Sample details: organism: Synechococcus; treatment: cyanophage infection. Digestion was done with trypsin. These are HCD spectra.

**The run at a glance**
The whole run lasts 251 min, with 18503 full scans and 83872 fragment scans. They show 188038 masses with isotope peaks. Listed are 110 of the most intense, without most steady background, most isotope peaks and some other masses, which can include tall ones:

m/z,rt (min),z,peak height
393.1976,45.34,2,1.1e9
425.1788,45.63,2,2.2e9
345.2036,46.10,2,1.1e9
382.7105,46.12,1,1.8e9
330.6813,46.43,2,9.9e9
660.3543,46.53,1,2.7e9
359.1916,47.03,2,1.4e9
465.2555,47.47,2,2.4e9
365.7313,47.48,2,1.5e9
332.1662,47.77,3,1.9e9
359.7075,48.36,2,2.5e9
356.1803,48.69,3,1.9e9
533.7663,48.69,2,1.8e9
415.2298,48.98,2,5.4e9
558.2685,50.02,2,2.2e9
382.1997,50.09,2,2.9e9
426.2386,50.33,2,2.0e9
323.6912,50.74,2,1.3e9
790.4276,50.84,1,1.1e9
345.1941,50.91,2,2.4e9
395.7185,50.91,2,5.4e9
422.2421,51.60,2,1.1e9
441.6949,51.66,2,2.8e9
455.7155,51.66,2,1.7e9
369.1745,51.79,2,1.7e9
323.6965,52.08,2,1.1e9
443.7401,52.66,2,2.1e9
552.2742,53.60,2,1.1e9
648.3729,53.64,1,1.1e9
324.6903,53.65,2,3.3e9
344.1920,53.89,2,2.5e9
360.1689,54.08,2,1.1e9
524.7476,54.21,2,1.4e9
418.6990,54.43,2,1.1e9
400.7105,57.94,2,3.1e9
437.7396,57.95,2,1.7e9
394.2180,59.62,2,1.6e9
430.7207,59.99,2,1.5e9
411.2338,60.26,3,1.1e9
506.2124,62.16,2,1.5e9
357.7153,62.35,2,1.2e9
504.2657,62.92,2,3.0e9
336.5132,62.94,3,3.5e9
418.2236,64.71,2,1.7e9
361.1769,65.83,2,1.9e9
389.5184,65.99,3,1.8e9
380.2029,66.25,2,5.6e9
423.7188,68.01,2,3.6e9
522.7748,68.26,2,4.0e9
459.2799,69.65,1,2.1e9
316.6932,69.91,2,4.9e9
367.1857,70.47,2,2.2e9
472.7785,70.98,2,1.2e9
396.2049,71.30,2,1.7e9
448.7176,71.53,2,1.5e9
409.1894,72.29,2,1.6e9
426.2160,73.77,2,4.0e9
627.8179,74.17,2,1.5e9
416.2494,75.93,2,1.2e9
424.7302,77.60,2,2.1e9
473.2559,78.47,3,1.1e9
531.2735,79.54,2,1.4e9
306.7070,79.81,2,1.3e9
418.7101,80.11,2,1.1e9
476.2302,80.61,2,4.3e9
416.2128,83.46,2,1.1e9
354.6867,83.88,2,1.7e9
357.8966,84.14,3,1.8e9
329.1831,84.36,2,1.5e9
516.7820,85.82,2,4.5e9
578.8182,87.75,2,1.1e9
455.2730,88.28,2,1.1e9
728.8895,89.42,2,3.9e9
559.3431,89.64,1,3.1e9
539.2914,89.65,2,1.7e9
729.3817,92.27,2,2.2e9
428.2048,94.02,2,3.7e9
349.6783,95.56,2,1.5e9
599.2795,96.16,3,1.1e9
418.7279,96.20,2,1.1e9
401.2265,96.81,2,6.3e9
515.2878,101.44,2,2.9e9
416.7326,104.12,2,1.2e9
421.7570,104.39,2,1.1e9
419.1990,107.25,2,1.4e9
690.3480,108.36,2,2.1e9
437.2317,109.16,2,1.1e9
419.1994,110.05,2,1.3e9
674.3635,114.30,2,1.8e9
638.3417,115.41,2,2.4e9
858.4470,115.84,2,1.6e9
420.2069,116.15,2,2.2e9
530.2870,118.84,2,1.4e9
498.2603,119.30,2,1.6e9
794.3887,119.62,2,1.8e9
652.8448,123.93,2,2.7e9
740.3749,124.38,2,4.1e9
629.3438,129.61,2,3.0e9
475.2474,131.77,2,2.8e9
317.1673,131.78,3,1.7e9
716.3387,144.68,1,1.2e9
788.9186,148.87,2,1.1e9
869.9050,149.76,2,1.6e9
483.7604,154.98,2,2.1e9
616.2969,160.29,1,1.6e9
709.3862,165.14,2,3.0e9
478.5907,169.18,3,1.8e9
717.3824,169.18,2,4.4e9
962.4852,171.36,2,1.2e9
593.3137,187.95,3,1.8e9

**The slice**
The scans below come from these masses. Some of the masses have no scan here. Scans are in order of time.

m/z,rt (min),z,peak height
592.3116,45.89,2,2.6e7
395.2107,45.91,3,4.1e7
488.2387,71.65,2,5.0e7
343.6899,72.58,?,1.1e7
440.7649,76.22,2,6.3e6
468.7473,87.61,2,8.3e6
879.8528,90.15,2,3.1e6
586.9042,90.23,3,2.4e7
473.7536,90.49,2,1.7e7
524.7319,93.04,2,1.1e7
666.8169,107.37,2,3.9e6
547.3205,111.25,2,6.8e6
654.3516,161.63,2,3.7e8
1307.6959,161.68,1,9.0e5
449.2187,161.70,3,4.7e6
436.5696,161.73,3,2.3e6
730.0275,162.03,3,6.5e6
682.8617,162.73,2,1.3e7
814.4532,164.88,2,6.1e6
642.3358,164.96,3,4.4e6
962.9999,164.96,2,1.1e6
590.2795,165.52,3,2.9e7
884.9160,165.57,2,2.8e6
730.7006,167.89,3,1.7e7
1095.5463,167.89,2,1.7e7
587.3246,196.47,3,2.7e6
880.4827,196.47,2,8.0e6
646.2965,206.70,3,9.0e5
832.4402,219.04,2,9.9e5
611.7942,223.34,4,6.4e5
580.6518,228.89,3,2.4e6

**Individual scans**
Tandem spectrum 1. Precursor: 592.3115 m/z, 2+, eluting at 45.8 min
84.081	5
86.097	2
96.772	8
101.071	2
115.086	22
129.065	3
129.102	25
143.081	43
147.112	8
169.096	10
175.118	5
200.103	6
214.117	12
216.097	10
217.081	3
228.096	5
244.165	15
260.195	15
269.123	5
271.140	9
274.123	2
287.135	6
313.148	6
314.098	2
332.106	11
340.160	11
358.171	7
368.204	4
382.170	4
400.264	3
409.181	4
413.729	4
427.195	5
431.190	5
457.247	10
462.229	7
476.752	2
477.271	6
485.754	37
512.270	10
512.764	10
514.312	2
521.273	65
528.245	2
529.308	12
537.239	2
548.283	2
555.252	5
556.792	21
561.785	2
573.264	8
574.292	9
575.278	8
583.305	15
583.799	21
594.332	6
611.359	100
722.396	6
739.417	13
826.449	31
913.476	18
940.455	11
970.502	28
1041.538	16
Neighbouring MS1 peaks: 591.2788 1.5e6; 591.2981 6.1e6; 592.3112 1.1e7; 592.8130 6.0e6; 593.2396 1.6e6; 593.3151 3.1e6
Peaks accounted for: 611.359 is y_5 | 521.273 is y_10^2 | 143.081 is b_2 | 485.754 is y_9^2 | 826.449 is y_7 | 970.502 is y_9 | 129.102 is y_1-18 | 115.086 is a_2 | 556.792 is y_11^2 | 583.799 is prec-17^2 | 913.476 is y_8 | 1041.538 is y_10 | 583.305 is prec-18^2 | 244.165 is y_2 | 739.417 is y_6 | 214.117 is b_3 | 940.455 is b_10 | 340.160 is b_5-18 | 512.764 is y_10-17^2 | 457.247 is y_8^2 | 512.270 is y_10-18^2 | 216.097 is int(SQ) | 271.140 is b_4 | 147.112 is y_1 | 573.264 is b_7 | 358.171 is b_5 | 722.396 is y_6-17 | 287.135 is int(AAGS) | 200.103 is int(AAG) | 313.148 is int(SQP) | 594.332 is y_5-17 | 555.252 is b_7-18 | 84.081 is imm(K-17) | 427.195 is b_6-18 | 368.204 is int(PNR) | 413.729 is y_7^2 | 129.065 is int(AG) | 400.264 is y_3 | 101.071 is imm(Q) | 514.312 is y_4 | 548.283 is y_11-17^2 | 476.752 is y_9-18^2
Proposed peptides:
  AAAGSSQPNRPK (almost certain, 99%)

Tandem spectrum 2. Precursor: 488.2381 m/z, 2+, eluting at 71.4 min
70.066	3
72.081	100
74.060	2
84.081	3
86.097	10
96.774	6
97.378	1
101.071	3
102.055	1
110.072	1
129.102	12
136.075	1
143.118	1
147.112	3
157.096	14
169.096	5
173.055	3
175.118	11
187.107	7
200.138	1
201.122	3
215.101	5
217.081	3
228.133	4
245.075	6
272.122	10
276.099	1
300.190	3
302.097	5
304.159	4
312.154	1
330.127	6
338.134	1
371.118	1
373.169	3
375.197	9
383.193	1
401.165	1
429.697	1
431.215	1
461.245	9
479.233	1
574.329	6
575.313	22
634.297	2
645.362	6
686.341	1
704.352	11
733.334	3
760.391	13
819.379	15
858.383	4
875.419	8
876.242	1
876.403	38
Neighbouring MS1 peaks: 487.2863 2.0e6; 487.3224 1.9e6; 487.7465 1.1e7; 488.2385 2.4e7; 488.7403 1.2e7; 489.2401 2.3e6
Peaks accounted for: 72.081 is imm(V) | 876.403 is y_8 | 575.313 is y_5 | 819.379 is y_7 | 157.096 is b_2 | 129.102 is a_2 | 704.352 is y_6 | 175.118 is y_1 | 86.097 is imm(L/I) | 272.122 is b_3 | 375.197 is y_3 | 245.075 is int(DE) | 302.097 is int(GDE) | 858.383 is y_8-18 | 304.159 is y_2 | 201.122 is int(SL) | 217.081 is int(ES) | 173.055 is int(GD) | 373.169 is a_4 | 401.165 is b_4 | 429.697 is y_8-18^2 | 102.055 is imm(E) | 686.341 is y_6-18 | 479.233 is prec-18^2
Proposed peptides:
  VGDESLAER (almost certain, 99%)

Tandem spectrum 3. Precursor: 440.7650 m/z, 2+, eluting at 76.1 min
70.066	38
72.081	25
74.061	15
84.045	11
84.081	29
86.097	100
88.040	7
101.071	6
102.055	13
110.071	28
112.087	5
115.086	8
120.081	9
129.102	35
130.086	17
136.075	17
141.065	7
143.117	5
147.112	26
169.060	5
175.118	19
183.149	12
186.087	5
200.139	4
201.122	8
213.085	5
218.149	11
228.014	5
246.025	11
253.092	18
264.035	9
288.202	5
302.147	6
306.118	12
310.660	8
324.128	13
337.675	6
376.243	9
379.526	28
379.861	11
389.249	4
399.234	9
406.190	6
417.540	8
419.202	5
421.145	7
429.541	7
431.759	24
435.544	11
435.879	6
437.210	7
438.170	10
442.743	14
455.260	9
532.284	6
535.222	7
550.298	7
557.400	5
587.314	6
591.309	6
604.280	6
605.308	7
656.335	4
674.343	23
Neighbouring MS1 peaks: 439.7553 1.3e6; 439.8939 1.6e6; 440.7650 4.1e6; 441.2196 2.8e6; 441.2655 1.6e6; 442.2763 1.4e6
Peaks accounted for: 86.097 is imm(L/I) | 129.102 is y_1-18 | 84.081 is imm(K-17) | 110.071 is imm(H) | 147.112 is y_1 | 431.759 is prec-18^2 | 130.086 is y_1-17 | 102.055 is a_1 | 324.128 is b_2 | 306.118 is b_2-18 | 84.045 is imm(E-18) | 218.149 is y_2 | 376.243 is y_6^2 | 201.122 is y_2-17 | 437.210 is b_3 | 550.298 is b_4 | 532.284 is b_4-18 | 419.202 is b_3-18 | 557.400 is y_5 | 200.139 is y_2-18
Proposed peptides:
  EH[Carbamidomethyl]ILLAK (more likely than not, 65%)
  [Carbamidomethyl]-EHILLAK (less likely, 10%)
The fragments leave the site open.

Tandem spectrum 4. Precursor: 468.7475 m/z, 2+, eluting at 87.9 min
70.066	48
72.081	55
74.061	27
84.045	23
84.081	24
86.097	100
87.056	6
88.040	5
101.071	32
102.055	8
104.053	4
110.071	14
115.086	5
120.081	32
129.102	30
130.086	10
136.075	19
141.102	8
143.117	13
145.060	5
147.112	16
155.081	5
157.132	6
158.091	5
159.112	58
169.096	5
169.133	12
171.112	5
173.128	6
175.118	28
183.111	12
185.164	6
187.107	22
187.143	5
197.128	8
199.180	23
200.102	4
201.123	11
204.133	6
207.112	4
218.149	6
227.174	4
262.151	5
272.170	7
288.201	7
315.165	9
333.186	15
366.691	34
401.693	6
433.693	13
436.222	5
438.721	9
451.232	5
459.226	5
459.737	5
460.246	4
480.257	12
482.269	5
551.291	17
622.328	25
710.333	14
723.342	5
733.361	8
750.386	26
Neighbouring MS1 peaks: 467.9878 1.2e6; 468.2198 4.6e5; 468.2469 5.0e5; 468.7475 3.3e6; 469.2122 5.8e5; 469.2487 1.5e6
Peaks accounted for: 159.112 is a_2 | 72.081 is imm(V) | 366.691 is y_7-18^2 | 120.081 is imm(F) | 101.071 is imm(Q) | 175.118 is y_1 | 750.386 is y_7 | 622.328 is y_6 | 84.045 is imm(Q-17) | 187.107 is b_2 | 551.291 is y_5 | 333.186 is y_3 | 480.257 is y_4 | 315.165 is b_3 | 733.361 is y_7-17 | 459.737 is prec-18^2 | 169.096 is b_2-18 | 158.091 is y_1-17 | 262.151 is y_2
Proposed peptides:
  SVQAAFASR (almost certain, 99%)

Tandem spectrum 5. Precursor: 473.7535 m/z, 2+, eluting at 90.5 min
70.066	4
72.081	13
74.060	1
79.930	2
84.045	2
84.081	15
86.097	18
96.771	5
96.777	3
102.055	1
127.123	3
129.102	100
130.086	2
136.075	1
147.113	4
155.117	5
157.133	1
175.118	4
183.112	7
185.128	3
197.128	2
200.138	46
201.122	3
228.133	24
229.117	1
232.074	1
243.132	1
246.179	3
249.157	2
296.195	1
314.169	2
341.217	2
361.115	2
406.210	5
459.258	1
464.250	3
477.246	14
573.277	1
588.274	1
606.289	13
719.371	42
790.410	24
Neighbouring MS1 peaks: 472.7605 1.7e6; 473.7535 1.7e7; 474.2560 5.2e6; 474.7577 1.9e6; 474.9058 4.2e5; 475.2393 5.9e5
Peaks accounted for: 129.102 is a_1 | 200.138 is a_2 | 719.371 is y_6 | 790.410 is y_7 | 228.133 is b_2 | 86.097 is imm(L/I) | 84.081 is imm(K-17) | 477.246 is y_4 | 606.289 is y_5 | 72.081 is imm(V) | 406.210 is y_3 | 147.113 is y_1 | 246.179 is y_2 | 185.128 is int(AL) | 130.086 is y_1-17 | 84.045 is imm(E-18) | 314.169 is int(ALE) | 361.115 is int(EAC[Carbamidomethyl]) | 341.217 is b_3 | 243.132 is int(LE) | 588.274 is y_5-18 | 232.074 is int(AC[Carbamidomethyl]) | 102.055 is imm(E) | 157.133 is int(AL-28)
Proposed peptides:
  [Carbamidomethyl]-VALEAC[Carbamidomethyl]VK (highly likely, 85%)

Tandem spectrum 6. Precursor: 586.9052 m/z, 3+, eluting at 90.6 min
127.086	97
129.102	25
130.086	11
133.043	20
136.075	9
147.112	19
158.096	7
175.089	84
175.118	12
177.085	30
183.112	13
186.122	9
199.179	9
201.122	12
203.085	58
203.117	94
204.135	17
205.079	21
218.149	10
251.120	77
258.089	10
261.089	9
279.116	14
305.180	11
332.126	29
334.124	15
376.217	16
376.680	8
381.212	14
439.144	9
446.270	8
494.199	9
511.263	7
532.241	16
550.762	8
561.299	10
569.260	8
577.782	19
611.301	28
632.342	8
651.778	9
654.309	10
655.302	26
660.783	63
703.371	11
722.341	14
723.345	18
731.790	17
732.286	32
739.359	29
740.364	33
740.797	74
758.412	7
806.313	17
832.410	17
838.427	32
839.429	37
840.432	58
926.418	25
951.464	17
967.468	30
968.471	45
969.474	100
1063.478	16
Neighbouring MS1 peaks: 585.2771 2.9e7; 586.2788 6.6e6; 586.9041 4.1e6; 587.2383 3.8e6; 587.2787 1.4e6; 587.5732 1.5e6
Peaks accounted for: 251.120 is a_2 | 740.797 is y_13^2 | 660.783 is y_12^2 | 732.286 is y_13-17^2 | 926.418 is y_9 | 129.102 is y_1-18 | 133.043 is imm(C(cam)) | 147.112 is y_1 | 806.313 is y_14^2 | 204.135 is y_2 | 731.790 is y_13-18^2 | 532.241 is y_10^2 | 1063.478 is y_10 | 376.217 is y_4 | 279.116 is b_2 | 305.180 is y_3 | 130.086 is y_1-17 | 654.309 is y_6 | 439.144 is b_3 | 651.778 is y_12-18^2 | 186.122 is y_2-18 | 494.199 is y_13^3 | 136.075 is imm(Y)
Proposed peptides:
  FMC[Carbamidomethyl]PC[Carbamidomethyl]HGSQYDATGK (almost certain, 99%)

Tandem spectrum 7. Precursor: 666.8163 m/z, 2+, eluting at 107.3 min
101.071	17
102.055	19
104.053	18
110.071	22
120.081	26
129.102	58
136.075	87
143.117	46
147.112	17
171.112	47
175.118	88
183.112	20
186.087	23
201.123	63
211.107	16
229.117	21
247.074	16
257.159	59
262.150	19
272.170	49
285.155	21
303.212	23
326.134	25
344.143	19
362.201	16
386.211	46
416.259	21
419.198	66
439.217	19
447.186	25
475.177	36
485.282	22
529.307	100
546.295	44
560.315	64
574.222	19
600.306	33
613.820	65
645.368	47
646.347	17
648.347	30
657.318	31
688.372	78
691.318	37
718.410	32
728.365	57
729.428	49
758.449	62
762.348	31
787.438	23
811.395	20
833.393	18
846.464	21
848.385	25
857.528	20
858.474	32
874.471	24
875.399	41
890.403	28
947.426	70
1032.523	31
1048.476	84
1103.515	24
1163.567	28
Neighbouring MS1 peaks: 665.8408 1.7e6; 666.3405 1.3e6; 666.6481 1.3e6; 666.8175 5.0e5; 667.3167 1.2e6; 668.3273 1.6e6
Peaks accounted for: 175.118 is y_1 | 1048.476 is y_11 | 947.426 is y_10 | 257.159 is a_4 | 691.318 is y_6 | 762.348 is y_7 | 890.403 is y_9 | 186.087 is b_3 | 285.155 is b_4 | 833.393 is y_8 | 101.071 is a_2
Proposed peptides:
  AGGVTGGAAGAWSDR (almost certain, 99%)
Likely also present: EVDLM[Oxidation]QDVNPR [z=2] - 229.117 is b_2 | 272.170 is y_2 | 344.143 is b_3 | 386.211 is y_3 | 485.282 is y_4 | 600.306 is y_5 | 728.365 is y_6 | 875.399 is y_7 | 1103.515 is y_9

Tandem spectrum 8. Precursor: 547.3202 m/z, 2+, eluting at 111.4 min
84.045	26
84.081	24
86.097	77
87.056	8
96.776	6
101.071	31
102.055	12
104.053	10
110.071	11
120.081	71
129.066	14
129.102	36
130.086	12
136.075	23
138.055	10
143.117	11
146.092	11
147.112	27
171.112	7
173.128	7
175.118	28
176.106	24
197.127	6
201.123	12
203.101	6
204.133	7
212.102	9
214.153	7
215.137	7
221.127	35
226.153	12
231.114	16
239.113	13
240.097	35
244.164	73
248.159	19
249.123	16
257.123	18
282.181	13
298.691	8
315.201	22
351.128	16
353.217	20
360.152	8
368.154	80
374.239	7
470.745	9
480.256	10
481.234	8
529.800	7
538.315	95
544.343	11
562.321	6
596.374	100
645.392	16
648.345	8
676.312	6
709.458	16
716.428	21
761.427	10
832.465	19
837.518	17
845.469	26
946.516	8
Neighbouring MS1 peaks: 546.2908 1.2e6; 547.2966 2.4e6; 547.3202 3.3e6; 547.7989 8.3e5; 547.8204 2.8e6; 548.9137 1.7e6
Peaks accounted for: 596.374 is y_6 | 538.315 is prec-18^2 | 368.154 is b_3-17 | 86.097 is imm(L/I) | 244.164 is y_2 | 129.102 is y_1-18 | 240.097 is b_2-17 | 101.071 is a_1 | 147.112 is y_1 | 84.045 is imm(Q-17) | 84.081 is imm(K-17) | 315.201 is y_3 | 353.217 is int(PALA) | 832.465 is b_8-18 | 257.123 is b_2 | 837.518 is y_8 | 709.458 is y_7 | 282.181 is int(LPA) | 239.113 is b_2-18 | 226.153 is y_2-18 | 130.086 is y_1-17 | 480.256 is b_4-18 | 761.427 is b_7-18 | 648.345 is b_6-18 | 298.691 is y_6^2 | 481.234 is b_4-17
Proposed peptides:
  QQQLPALAPK (almost certain, 99%)

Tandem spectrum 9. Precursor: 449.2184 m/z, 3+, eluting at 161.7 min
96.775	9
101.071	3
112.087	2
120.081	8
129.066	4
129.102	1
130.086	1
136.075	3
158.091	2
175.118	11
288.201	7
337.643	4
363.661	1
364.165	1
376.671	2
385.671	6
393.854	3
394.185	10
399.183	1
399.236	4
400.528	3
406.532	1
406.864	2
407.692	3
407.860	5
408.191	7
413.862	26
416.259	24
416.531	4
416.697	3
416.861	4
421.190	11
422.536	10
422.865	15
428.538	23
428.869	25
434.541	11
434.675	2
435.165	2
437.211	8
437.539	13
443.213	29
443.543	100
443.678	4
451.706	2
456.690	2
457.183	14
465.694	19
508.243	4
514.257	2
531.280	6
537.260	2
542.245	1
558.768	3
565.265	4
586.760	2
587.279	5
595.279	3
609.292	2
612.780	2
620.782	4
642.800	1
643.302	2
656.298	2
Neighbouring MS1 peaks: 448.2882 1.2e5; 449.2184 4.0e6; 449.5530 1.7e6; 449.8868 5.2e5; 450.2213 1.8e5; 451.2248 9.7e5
Peaks accounted for: 443.543 is prec-17^3 | 443.213 is prec-18^3 | 416.259 is y_3 | 175.118 is y_1 | 288.201 is y_2 | 399.236 is y_3-17 | 508.243 is y_8^2 | 101.071 is a_1 | 136.075 is imm(Y) | 558.768 is y_9^2 | 112.087 is imm(R-17) | 158.091 is y_1-17 | 406.864 is y_10^3 M+1 | 451.706 is y_7^2 | 609.292 is y_10^2 | 406.532 is y_10^3
Proposed peptides:
  QTTLGYIDQLR and a calcium ion in place of two protons (+37.947 Da), position not fixed by the fragments (more likely than not, 70%)

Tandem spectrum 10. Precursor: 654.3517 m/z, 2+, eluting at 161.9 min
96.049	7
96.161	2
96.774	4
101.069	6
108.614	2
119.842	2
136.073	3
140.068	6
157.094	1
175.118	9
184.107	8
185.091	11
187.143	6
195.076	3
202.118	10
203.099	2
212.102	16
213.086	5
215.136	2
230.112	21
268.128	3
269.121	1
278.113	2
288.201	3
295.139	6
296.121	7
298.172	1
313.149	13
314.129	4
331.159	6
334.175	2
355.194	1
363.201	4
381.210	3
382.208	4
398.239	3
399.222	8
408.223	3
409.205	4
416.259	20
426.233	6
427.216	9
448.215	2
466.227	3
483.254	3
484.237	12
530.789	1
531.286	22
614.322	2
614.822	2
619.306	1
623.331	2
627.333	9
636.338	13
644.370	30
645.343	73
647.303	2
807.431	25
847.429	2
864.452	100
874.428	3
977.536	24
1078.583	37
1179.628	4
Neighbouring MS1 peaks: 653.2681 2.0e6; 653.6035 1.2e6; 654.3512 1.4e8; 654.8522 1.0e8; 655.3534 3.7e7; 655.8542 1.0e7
Peaks accounted for: 864.452 is y_7 | 645.343 is prec-18^2 | 1078.583 is y_9 | 644.370 is y_5 | 807.431 is y_6 | 977.536 is y_8 | 531.286 is y_4 | 230.112 is b_2 | 416.259 is y_3 | 212.102 is b_2-18 | 313.149 is b_3-18 | 484.237 is b_5-17 | 202.118 is a_2 | 427.216 is b_4-17 | 175.118 is y_1 | 101.069 is a_1 | 426.233 is b_4-18 | 187.143 is int(TL-28) | 331.159 is b_3 | 213.086 is b_2-17 | 314.129 is b_3-17 | 1179.628 is y_10 | 874.428 is b_8-18 | 136.073 is imm(Y) | 288.201 is y_2 | 483.254 is b_5-18 | 334.175 is int(LGY) | 647.303 is b_6-17 | 847.429 is y_7-17 | 215.136 is int(TL) | 530.789 is y_9-18^2
Proposed peptides:
  QTTLGYIDQLR (almost certain, 99%)

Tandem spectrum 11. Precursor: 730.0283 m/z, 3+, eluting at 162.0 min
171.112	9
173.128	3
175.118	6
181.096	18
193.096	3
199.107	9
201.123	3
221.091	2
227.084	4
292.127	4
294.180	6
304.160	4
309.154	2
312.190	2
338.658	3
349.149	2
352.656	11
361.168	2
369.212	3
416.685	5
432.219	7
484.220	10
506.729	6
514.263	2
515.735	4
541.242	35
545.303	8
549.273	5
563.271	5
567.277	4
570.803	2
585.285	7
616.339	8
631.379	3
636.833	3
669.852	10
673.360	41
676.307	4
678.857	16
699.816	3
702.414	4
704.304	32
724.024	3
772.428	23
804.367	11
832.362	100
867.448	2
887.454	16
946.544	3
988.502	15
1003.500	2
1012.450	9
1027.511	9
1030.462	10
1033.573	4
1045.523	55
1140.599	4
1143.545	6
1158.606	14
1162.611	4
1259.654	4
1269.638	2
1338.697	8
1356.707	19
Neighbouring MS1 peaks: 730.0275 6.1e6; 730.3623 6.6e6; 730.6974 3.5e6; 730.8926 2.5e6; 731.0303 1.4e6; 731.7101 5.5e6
Peaks accounted for: 832.362 is b_8 | 1045.523 is y_10 | 673.360 is y_6 | 541.242 is b_6 | 704.304 is b_7 | 772.428 is y_7 | 1356.707 is y_13 | 181.096 is b_2-64 | 678.857 is y_13^2 | 887.454 is y_8 | 988.502 is y_9 | 1158.606 is y_11 | 804.367 is a_8 | 1030.462 is b_10 | 669.852 is y_13-18^2 | 484.220 is b_5 | 1027.511 is y_10-18 | 171.112 is int(AV) | 199.107 is int(PT) | 1012.450 is b_10-18 | 1338.697 is y_13-18 | 545.303 is y_4 | 616.339 is y_5 | 432.219 is y_3 | 585.285 is int(PTLGTD) | 294.180 is int(PTL-18) | 175.118 is y_1 | 1143.545 is b_11 | 1140.599 is y_11-18 | 292.127 is int(YQ) | 1259.654 is y_12 | 676.307 is a_7 | 227.084 is b_2-18 | 304.160 is y_2 | 369.212 is int(PTLG) | 193.096 is int(GY-28) | 724.024 is prec-18^3 | 570.803 is y_11-18^2 | 312.190 is int(PTL) | 514.263 is y_10-18^2 | 349.149 is int(GYQ) | 221.091 is int(GY)
Proposed peptides:
  M[Oxidation]PS[Dehydrated]AVGYQPTLGTDVGALQER (more likely than not, 75%)

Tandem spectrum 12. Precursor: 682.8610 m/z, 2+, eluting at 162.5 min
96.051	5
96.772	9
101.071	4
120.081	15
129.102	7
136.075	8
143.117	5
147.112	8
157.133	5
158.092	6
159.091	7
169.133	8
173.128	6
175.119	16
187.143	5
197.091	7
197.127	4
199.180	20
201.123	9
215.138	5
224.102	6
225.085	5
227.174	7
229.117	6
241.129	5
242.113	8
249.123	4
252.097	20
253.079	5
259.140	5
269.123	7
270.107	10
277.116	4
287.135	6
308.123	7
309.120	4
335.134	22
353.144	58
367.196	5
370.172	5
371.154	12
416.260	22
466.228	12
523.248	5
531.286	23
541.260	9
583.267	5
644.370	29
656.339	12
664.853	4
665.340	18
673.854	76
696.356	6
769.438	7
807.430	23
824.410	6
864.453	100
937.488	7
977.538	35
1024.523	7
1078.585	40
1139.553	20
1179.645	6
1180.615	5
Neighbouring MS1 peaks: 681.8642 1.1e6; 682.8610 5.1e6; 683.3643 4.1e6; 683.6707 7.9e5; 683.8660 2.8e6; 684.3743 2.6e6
Compared with scan 10, the neutral mass is about 57.02 Da heavier. Shared peaks include scan 10's y_1, y_3, y_4, y_5, y_6, y_7, y_8 and y_9. Moved by the same mass: scan 10's b_2 to 287.135.
Peaks accounted for: 864.453 is y_7 | 673.854 is prec-18^2 | 1078.585 is y_9 | 977.538 is y_8 | 644.370 is y_5 | 807.430 is y_6 | 531.286 is y_4 | 416.260 is y_3 | 175.119 is y_1 | 371.154 is b_3-17 | 270.107 is b_2-17 | 201.123 is int(ID-28) | 541.260 is b_5-17 | 136.075 is imm(Y) | 269.123 is b_2-18 | 158.092 is a_1 | 287.135 is b_2 | 229.117 is int(ID) | 370.172 is b_3-18 | 187.143 is int(TL-28) | 259.140 is a_2 | 215.138 is int(TL) | 101.071 is imm(Q) | 197.127 is int(TL-18)
Proposed peptides:
  [Carbamidomethyl]-QTTLGYIDQLR (about even, 60%)

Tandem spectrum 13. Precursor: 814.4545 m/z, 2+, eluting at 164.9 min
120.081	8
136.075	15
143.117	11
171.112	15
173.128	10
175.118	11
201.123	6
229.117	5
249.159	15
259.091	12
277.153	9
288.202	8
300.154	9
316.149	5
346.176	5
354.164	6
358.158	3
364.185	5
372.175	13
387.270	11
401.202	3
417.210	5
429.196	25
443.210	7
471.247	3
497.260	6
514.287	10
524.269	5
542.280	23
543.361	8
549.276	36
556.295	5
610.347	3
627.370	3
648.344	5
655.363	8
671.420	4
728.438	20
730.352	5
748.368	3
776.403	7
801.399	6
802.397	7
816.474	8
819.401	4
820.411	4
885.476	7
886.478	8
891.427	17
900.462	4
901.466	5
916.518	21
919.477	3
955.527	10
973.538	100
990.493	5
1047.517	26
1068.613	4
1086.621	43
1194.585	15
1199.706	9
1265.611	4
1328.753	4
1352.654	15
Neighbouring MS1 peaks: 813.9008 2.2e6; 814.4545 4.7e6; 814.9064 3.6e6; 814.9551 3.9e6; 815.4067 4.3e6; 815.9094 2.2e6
Peaks accounted for: 973.538 is y_10 | 1086.621 is y_11 | 429.196 is b_4 | 542.280 is b_5 | 916.518 is y_9 | 728.438 is y_7 | 171.112 is b_2 | 372.175 is int(EEL) | 259.091 is int(EE) | 387.270 is y_3 | 175.118 is y_1 | 143.117 is a_2 | 955.527 is y_10-18 | 514.287 is a_5 | 1199.706 is y_12 | 300.154 is b_3 | 543.361 is y_5 | 288.202 is y_2 | 655.363 is b_6 | 201.123 is int(VE-28) | 354.164 is int(EEL-18) | 229.117 is int(VE) | 524.269 is b_5-18 | 1068.613 is y_11-18 | 1328.753 is y_13 | 900.462 is b_9 | 671.420 is y_6 | 358.158 is int(VEE) | 627.370 is a_6 | 401.202 is a_4
Proposed peptides:
  AVEELLGTSGQGVVLR (almost certain, 99%)

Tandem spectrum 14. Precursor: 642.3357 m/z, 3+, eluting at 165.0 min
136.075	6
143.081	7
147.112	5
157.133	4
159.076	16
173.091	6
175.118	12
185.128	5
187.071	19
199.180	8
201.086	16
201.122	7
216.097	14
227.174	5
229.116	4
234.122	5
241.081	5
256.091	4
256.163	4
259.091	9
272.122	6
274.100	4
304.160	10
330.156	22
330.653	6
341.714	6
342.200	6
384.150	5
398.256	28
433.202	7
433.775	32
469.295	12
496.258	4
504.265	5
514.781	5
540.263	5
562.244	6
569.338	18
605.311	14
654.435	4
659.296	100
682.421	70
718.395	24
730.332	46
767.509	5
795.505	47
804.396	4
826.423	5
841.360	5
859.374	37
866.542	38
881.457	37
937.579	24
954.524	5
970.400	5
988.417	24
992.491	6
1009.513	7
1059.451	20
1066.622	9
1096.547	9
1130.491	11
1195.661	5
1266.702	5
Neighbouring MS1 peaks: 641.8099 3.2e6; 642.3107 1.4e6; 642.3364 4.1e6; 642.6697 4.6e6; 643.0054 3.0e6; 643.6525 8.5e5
Peaks accounted for: 659.296 is y_5 | 682.421 is b_6 | 795.505 is b_7 | 730.332 is y_6 | 866.542 is b_8 | 859.374 is y_7 | 433.775 is b_8^2 | 398.256 is b_7^2 | 937.579 is b_9 | 988.417 is y_8 | 330.156 is y_5^2 | 1059.451 is y_9 | 569.338 is b_5 | 201.086 is int(AE) | 469.295 is b_9^2 | 175.118 is y_1 | 1130.491 is y_10 | 304.160 is y_2 | 259.091 is int(EE) | 1066.622 is b_10 | 199.180 is int(LL-28) | 201.122 is int(VE-28) | 143.081 is int(AA) | 433.202 is y_3 | 342.200 is int(VEL) | 272.122 is int(AAE) | 173.091 is int(AE-28) | 341.714 is b_6^2 | 562.244 is y_4 | 1266.702 is b_12 | 1195.661 is b_11 | 185.128 is int(LA) | 841.360 is y_7-18 | 767.509 is a_7 | 241.081 is int(EE-18) | 227.174 is int(LL) | 970.400 is y_8-18 | 256.163 is int(LAA) | 229.116 is int(VE) | 157.133 is int(LA-28)
Proposed peptides:
  RVELALLAAEEAPEEER (almost certain, 99%)

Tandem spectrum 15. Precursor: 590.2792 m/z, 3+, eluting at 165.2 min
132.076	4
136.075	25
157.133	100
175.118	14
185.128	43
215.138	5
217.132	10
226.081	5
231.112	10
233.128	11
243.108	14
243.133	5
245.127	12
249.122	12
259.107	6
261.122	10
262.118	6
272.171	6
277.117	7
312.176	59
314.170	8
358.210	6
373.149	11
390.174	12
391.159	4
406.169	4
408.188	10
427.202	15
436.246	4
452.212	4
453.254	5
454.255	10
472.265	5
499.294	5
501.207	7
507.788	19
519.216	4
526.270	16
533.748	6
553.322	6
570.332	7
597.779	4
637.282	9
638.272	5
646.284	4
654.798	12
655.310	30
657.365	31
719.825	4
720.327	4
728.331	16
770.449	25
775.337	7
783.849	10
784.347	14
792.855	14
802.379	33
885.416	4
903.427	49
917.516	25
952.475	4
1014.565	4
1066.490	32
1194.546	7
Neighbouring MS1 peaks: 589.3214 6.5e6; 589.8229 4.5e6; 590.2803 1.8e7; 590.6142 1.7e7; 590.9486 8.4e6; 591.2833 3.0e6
Peaks accounted for: 157.133 is a_2 | 312.176 is y_2 | 903.427 is y_7 | 185.128 is b_2 | 802.379 is y_6 | 1066.490 is y_8 | 655.310 is y_5 | 136.075 is imm(Y) | 526.270 is y_4 | 728.331 is y_11^2 | 427.202 is y_3 | 175.118 is y_1 | 792.855 is y_12^2 | 784.347 is y_12-17^2 | 243.108 is int(NQ) | 390.174 is int(FNQ) | 249.122 is int(TF) | 654.798 is y_10^2 | 373.149 is int(EFN-18) | 783.849 is y_12-18^2 | 231.112 is int(TF-18) | 314.170 is b_3 | 277.117 is int(EF) | 1194.546 is y_9 | 259.107 is int(EF-18) | 262.118 is int(FN) | 533.748 is y_8^2 | 215.138 is int(LE-28) | 243.133 is int(LE) | 597.779 is y_9^2 | 646.284 is y_10-17^2 | 720.327 is y_11-17^2 M+1 | 406.169 is int(NQY) | 519.216 is int(EFNQ) | 885.416 is y_7-18 | 391.159 is int(EFN) | 719.825 is y_11-17^2
Proposed peptides:
  ALEFNQYTFEVDHR (almost certain, 99%)

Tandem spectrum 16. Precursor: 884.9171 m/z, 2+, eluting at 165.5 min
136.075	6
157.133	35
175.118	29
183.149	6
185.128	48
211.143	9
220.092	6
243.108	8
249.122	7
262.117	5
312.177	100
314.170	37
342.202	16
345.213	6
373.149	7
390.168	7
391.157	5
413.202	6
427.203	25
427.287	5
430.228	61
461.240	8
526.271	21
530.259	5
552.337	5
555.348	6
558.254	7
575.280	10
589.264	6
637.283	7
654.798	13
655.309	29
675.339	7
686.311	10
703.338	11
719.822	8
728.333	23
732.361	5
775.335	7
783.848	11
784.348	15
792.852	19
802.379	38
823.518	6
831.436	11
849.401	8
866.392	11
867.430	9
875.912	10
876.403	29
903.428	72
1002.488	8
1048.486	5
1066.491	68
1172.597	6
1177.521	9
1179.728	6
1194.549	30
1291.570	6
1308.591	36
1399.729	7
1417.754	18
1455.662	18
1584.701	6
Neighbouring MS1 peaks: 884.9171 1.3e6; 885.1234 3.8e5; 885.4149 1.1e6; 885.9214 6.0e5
Same neutral mass as scan 15, at another charge and at about the same time. Recurring here: that scan's y_5, y_6, y_7, y_8, y_9, y_10^2, y_11^2 and y_12^2.
Peaks accounted for: 312.177 is y_2 | 903.428 is y_7 | 1066.491 is y_8 | 185.128 is b_2 | 802.379 is y_6 | 314.170 is b_3 | 1308.591 is y_10 | 157.133 is a_2 | 1194.549 is y_9 | 655.309 is y_5 | 876.403 is prec-17^2 | 175.118 is y_1 | 427.203 is y_3 | 728.333 is y_11^2 | 526.271 is y_4 | 792.852 is y_12^2 | 1455.662 is y_11 | 784.348 is y_12-17^2 | 654.798 is y_10^2 | 703.338 is b_6 | 783.848 is y_12-18^2 | 686.311 is b_6-17 | 875.912 is prec-18^2 | 575.280 is b_5 | 1177.521 is y_9-17 | 243.108 is int(NQ) | 461.240 is b_4 | 849.401 is y_13^2 | 719.822 is y_11-17^2 | 675.339 is a_6 | 373.149 is int(EFN-18) | 558.254 is b_5-17 | 249.122 is int(TF) | 1584.701 is y_12 | 1291.570 is y_10-17 | 589.264 is y_9-17^2 | 136.075 is imm(Y) | 262.117 is int(FN) | 1048.486 is y_8-18 | 391.157 is int(EFN)
Proposed peptides:
  ALEFNQYTFEVDHR (almost certain, 99%)

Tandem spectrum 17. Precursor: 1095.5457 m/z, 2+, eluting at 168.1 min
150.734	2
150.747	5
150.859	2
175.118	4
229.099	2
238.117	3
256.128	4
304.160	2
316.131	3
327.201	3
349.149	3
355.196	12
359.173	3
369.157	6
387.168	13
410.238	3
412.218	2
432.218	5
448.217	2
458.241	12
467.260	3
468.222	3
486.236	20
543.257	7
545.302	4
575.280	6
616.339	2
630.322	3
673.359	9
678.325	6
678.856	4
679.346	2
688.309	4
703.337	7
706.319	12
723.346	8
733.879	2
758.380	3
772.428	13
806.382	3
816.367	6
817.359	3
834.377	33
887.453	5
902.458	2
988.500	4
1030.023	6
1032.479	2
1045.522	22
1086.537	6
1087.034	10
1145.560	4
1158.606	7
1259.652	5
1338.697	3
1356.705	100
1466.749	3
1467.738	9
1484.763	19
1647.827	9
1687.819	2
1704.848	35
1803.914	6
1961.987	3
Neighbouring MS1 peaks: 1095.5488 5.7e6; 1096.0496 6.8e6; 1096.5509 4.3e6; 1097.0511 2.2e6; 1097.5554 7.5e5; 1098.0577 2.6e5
Peaks accounted for: 1356.705 is y_13 | 1704.848 is y_16 | 834.377 is b_8 | 1045.522 is y_10 | 486.236 is b_5 | 1484.763 is y_14 | 387.168 is b_4 | 772.428 is y_7 | 355.196 is int(PSAV) | 458.241 is a_5 | 706.319 is b_7 | 1087.034 is prec-17^2 | 1647.827 is y_15 | 673.359 is y_6 | 1467.738 is y_14-17 | 543.257 is b_6 | 1158.606 is y_11 | 816.367 is b_8-18 | 1086.537 is prec-18^2 | 1803.914 is y_17 | 1030.023 is y_20^2 | 575.280 is int(PSAVGY) | 369.157 is b_4-18 | 678.325 is a_7 | 432.218 is y_3 | 887.453 is y_8 | 1259.652 is y_12 | 256.128 is int(PSA) | 988.500 is y_9 | 678.856 is y_13^2 | 1145.560 is b_11 | 545.302 is y_4 | 688.309 is b_7-18 | 175.118 is y_1 | 316.131 is b_3 | 1338.697 is y_13-18 | 359.173 is a_4 | 1961.987 is y_19 | 238.117 is int(PSA-18) | 468.222 is b_5-18 | 349.149 is int(GYQ) | 806.382 is a_8 | 1466.749 is y_14-18 | 902.458 is y_17^2 | 733.879 is y_14-18^2 | 229.099 is b_2 | 304.160 is y_2 | 1687.819 is y_16-17 | 1032.479 is b_10 | 412.218 is int(PSAVG) | 448.217 is int(VGYQ) | 616.339 is y_5
Proposed peptides:
  MPSAVGYQPTLGTDVGALQER (almost certain, 99%)

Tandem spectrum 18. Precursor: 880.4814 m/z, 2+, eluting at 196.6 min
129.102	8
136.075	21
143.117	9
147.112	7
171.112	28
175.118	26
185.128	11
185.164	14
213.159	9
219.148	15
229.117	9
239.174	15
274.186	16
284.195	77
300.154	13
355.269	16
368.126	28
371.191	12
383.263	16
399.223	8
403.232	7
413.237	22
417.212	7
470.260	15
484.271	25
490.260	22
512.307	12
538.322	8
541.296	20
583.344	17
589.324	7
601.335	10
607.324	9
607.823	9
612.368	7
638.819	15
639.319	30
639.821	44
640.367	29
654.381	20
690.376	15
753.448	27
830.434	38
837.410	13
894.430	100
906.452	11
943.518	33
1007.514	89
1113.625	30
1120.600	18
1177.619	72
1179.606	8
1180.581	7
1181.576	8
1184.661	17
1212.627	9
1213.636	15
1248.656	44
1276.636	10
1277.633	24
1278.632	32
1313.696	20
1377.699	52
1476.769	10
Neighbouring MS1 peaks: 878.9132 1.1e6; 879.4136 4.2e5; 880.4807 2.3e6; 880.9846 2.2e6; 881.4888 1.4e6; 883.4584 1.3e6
Peaks accounted for: 894.430 is y_8 | 1007.514 is y_9 | 284.195 is b_3 | 1177.619 is y_11 | 1377.699 is y_13 | 1248.656 is y_12 | 830.434 is y_8-64 | 943.518 is y_9-64 | 1113.625 is y_11-64 | 640.367 is b_7 | 171.112 is b_2 | 753.448 is b_8 | 175.118 is y_1 | 490.260 is y_4 | 413.237 is int(ALVE) | 1313.696 is y_13-64 | 1120.600 is y_10 | 583.344 is b_6 | 1184.661 is y_12-64 | 274.186 is y_2 | 383.263 is b_4 | 355.269 is a_4 | 690.376 is y_6 | 185.164 is int(LV-28) | 837.410 is y_7 | 300.154 is int(VEA) | 371.191 is int(EAGI) | 512.307 is b_5 | 185.128 is int(AL) | 1476.769 is y_14 | 229.117 is int(VE) | 213.159 is int(LV) | 143.117 is a_2 | 589.324 is y_5 | 403.232 is y_3 | 612.368 is a_7
Proposed peptides:
  VALVEAGIIGM[Oxidation]TVSEVR (almost certain, 99%)

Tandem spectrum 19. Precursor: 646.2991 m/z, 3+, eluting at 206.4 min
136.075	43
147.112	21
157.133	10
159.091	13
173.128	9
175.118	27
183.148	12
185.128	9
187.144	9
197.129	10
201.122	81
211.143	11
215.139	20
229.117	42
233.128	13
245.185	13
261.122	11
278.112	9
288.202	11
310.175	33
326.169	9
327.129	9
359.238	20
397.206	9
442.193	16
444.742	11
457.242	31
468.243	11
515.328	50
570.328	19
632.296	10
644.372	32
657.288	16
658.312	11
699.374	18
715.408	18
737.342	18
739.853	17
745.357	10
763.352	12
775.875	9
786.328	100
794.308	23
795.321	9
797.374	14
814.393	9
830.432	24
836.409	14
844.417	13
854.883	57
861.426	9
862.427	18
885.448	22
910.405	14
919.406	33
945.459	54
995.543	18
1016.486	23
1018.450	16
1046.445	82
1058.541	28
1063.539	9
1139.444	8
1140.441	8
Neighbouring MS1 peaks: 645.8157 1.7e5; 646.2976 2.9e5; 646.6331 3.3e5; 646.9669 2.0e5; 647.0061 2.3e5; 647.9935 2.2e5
Peaks accounted for: 201.122 is a_2 | 854.883 is y_12^2 | 136.075 is imm(Y) | 229.117 is b_2 | 310.175 is y_2 | 919.406 is y_13^2 | 457.242 is y_3 | 1016.486 is y_7 | 885.448 is y_6 | 147.112 is y_1 | 570.328 is y_4 | 699.374 is y_5 | 739.853 is y_10^2 | 910.405 is y_13-18^2 | 797.374 is y_11^2 | 159.091 is imm(W)
Proposed peptides:
  VEDDYNK[Carbamidomethyl]MWEIFYK (more likely than not, 70%)

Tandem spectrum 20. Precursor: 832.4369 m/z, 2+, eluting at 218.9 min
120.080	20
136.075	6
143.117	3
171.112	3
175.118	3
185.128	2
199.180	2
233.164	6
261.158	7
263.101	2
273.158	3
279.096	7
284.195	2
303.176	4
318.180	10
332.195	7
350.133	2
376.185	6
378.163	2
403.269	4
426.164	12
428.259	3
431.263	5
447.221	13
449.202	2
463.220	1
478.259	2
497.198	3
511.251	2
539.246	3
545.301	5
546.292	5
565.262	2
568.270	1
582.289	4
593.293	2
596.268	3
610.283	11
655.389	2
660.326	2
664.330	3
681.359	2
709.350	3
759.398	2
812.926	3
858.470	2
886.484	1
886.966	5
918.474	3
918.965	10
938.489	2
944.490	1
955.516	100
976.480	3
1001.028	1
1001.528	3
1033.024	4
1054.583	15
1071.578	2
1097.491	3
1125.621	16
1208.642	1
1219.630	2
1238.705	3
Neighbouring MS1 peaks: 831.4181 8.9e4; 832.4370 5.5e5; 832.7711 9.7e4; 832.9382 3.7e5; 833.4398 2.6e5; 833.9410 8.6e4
Peaks accounted for: 955.516 is y_8 | 120.080 is imm(F) | 1125.621 is y_10 | 1054.583 is y_9 | 447.221 is int(DFLA) | 426.164 is b_3 | 610.283 is b_5 | 332.195 is int(FLA) | 261.158 is int(FL) | 279.096 is b_2 | 233.164 is int(FL-28) | 136.075 is imm(Y) | 376.185 is int(DFL) | 431.263 is int(FLAV) | 545.301 is y_4 | 582.289 is a_5 | 303.176 is y_2 | 709.350 is b_6 | 539.246 is b_4 | 175.118 is y_1 | 143.117 is int(AV-28) | 171.112 is int(AV) | 1238.705 is y_11 | 759.398 is y_6 | 511.251 is a_4 | 263.101 is int(DF) | 938.489 is y_8-17 | 681.359 is a_6 | 185.128 is int(LA) | 660.326 is y_5 | 478.259 is y_8^2 | 284.195 is int(LAV) | 858.470 is y_7
Proposed peptides:
  YDFLAVPVVDLEQR (almost certain, 99%)

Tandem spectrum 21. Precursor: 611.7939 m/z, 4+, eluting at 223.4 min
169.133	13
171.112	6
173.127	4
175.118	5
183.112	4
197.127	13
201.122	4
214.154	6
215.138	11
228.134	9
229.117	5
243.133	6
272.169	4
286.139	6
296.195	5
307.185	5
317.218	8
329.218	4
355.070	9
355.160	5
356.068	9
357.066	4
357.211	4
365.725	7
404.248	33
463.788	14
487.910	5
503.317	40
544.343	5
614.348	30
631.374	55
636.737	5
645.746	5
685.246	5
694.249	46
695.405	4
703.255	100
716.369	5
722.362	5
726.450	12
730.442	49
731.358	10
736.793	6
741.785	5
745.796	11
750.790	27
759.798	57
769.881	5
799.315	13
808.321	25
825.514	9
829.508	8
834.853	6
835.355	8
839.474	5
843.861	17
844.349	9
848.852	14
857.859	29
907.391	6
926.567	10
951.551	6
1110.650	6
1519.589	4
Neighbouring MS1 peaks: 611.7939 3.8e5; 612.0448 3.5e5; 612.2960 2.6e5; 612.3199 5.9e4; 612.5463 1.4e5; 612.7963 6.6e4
Peaks accounted for: none
Proposed peptides: unidentified

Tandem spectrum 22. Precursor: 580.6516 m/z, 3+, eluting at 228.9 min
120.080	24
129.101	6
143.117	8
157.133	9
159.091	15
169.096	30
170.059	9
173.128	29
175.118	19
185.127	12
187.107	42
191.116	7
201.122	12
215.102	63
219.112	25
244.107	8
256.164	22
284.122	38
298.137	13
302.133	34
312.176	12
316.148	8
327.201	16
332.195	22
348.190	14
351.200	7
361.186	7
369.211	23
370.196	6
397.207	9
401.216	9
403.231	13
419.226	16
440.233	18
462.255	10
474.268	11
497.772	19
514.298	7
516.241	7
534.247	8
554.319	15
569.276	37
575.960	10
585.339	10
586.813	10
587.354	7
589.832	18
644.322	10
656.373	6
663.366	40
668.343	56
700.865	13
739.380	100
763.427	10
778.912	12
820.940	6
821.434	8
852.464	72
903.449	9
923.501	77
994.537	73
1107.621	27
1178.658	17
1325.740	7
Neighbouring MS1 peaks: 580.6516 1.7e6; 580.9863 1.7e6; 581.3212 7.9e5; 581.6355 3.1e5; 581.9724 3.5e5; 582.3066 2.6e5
Peaks accounted for: 739.380 is y_6 | 923.501 is y_8 | 994.537 is y_9 | 852.464 is y_7 | 215.102 is b_2 | 668.343 is y_5 | 187.107 is a_2 | 663.366 is y_12^2 | 284.122 is b_3-18 | 569.276 is y_4 | 302.133 is b_3 | 173.128 is int(SI-28) | 1107.621 is y_10 | 219.112 is int(FA) | 120.080 is imm(F) | 256.164 is int(ALA) | 332.195 is int(IFA) | 497.772 is y_9^2 | 175.118 is y_1 | 440.233 is y_3 | 589.832 is y_11^2 | 1178.658 is y_11 | 327.201 is int(ALAA) | 419.226 is int(SIFA) | 554.319 is y_10^2 | 348.190 is int(SIF) | 298.137 is int(DSI-18) | 403.231 is int(FALA) | 185.127 is int(AL) | 201.122 is int(SI) | 312.176 is y_2 | 763.427 is y_14^2 | 462.255 is y_8^2 | 157.133 is int(AL-28) | 397.207 is b_4-18 | 821.434 is y_15^2 M+1 | 316.148 is int(DSI) | 191.116 is int(FA-28) | 361.186 is y_6-18^2 | 820.940 is y_15^2 | 370.196 is y_6^2
Proposed peptides:
  VDSIFALAALAVEQHR (almost certain, 99%)

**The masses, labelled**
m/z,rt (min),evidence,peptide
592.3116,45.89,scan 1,AAAGSSQPNRPK
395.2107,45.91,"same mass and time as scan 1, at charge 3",AAAGSSQPNRPK
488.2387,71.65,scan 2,VGDESLAER
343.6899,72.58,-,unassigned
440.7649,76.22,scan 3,EH[Carbamidomethyl]ILLAK (uncertain)
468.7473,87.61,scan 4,SVQAAFASR
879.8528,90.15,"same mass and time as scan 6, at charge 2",FMC[Carbamidomethyl]PC[Carbamidomethyl]HGSQYDATGK
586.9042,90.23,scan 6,FMC[Carbamidomethyl]PC[Carbamidomethyl]HGSQYDATGK
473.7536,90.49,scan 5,[Carbamidomethyl]-VALEAC[Carbamidomethyl]VK
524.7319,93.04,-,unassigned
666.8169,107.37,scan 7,AGGVTGGAAGAWSDR
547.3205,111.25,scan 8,QQQLPALAPK
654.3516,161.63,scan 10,QTTLGYIDQLR
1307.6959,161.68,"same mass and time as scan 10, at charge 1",QTTLGYIDQLR
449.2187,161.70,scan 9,QTTLGYIDQLR with a calcium ion in place of two protons (+37.947 Da); the site is not settled (uncertain)
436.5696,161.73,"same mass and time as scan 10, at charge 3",QTTLGYIDQLR
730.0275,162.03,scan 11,M[Oxidation]PS[Dehydrated]AVGYQPTLGTDVGALQER (uncertain)
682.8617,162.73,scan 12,[Carbamidomethyl]-QTTLGYIDQLR (uncertain)
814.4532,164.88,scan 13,AVEELLGTSGQGVVLR
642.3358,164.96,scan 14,RVELALLAAEEAPEEER
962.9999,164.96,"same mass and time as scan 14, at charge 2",RVELALLAAEEAPEEER
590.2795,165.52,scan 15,ALEFNQYTFEVDHR
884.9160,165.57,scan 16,ALEFNQYTFEVDHR
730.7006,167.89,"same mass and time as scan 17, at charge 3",MPSAVGYQPTLGTDVGALQER
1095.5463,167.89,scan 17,MPSAVGYQPTLGTDVGALQER
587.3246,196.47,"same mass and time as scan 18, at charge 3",VALVEAGIIGM[Oxidation]TVSEVR
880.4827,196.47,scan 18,VALVEAGIIGM[Oxidation]TVSEVR
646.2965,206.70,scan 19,VEDDYNK[Carbamidomethyl]MWEIFYK (uncertain)
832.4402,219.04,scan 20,YDFLAVPVVDLEQR
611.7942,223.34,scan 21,unassigned
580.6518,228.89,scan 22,VDSIFALAALAVEQHR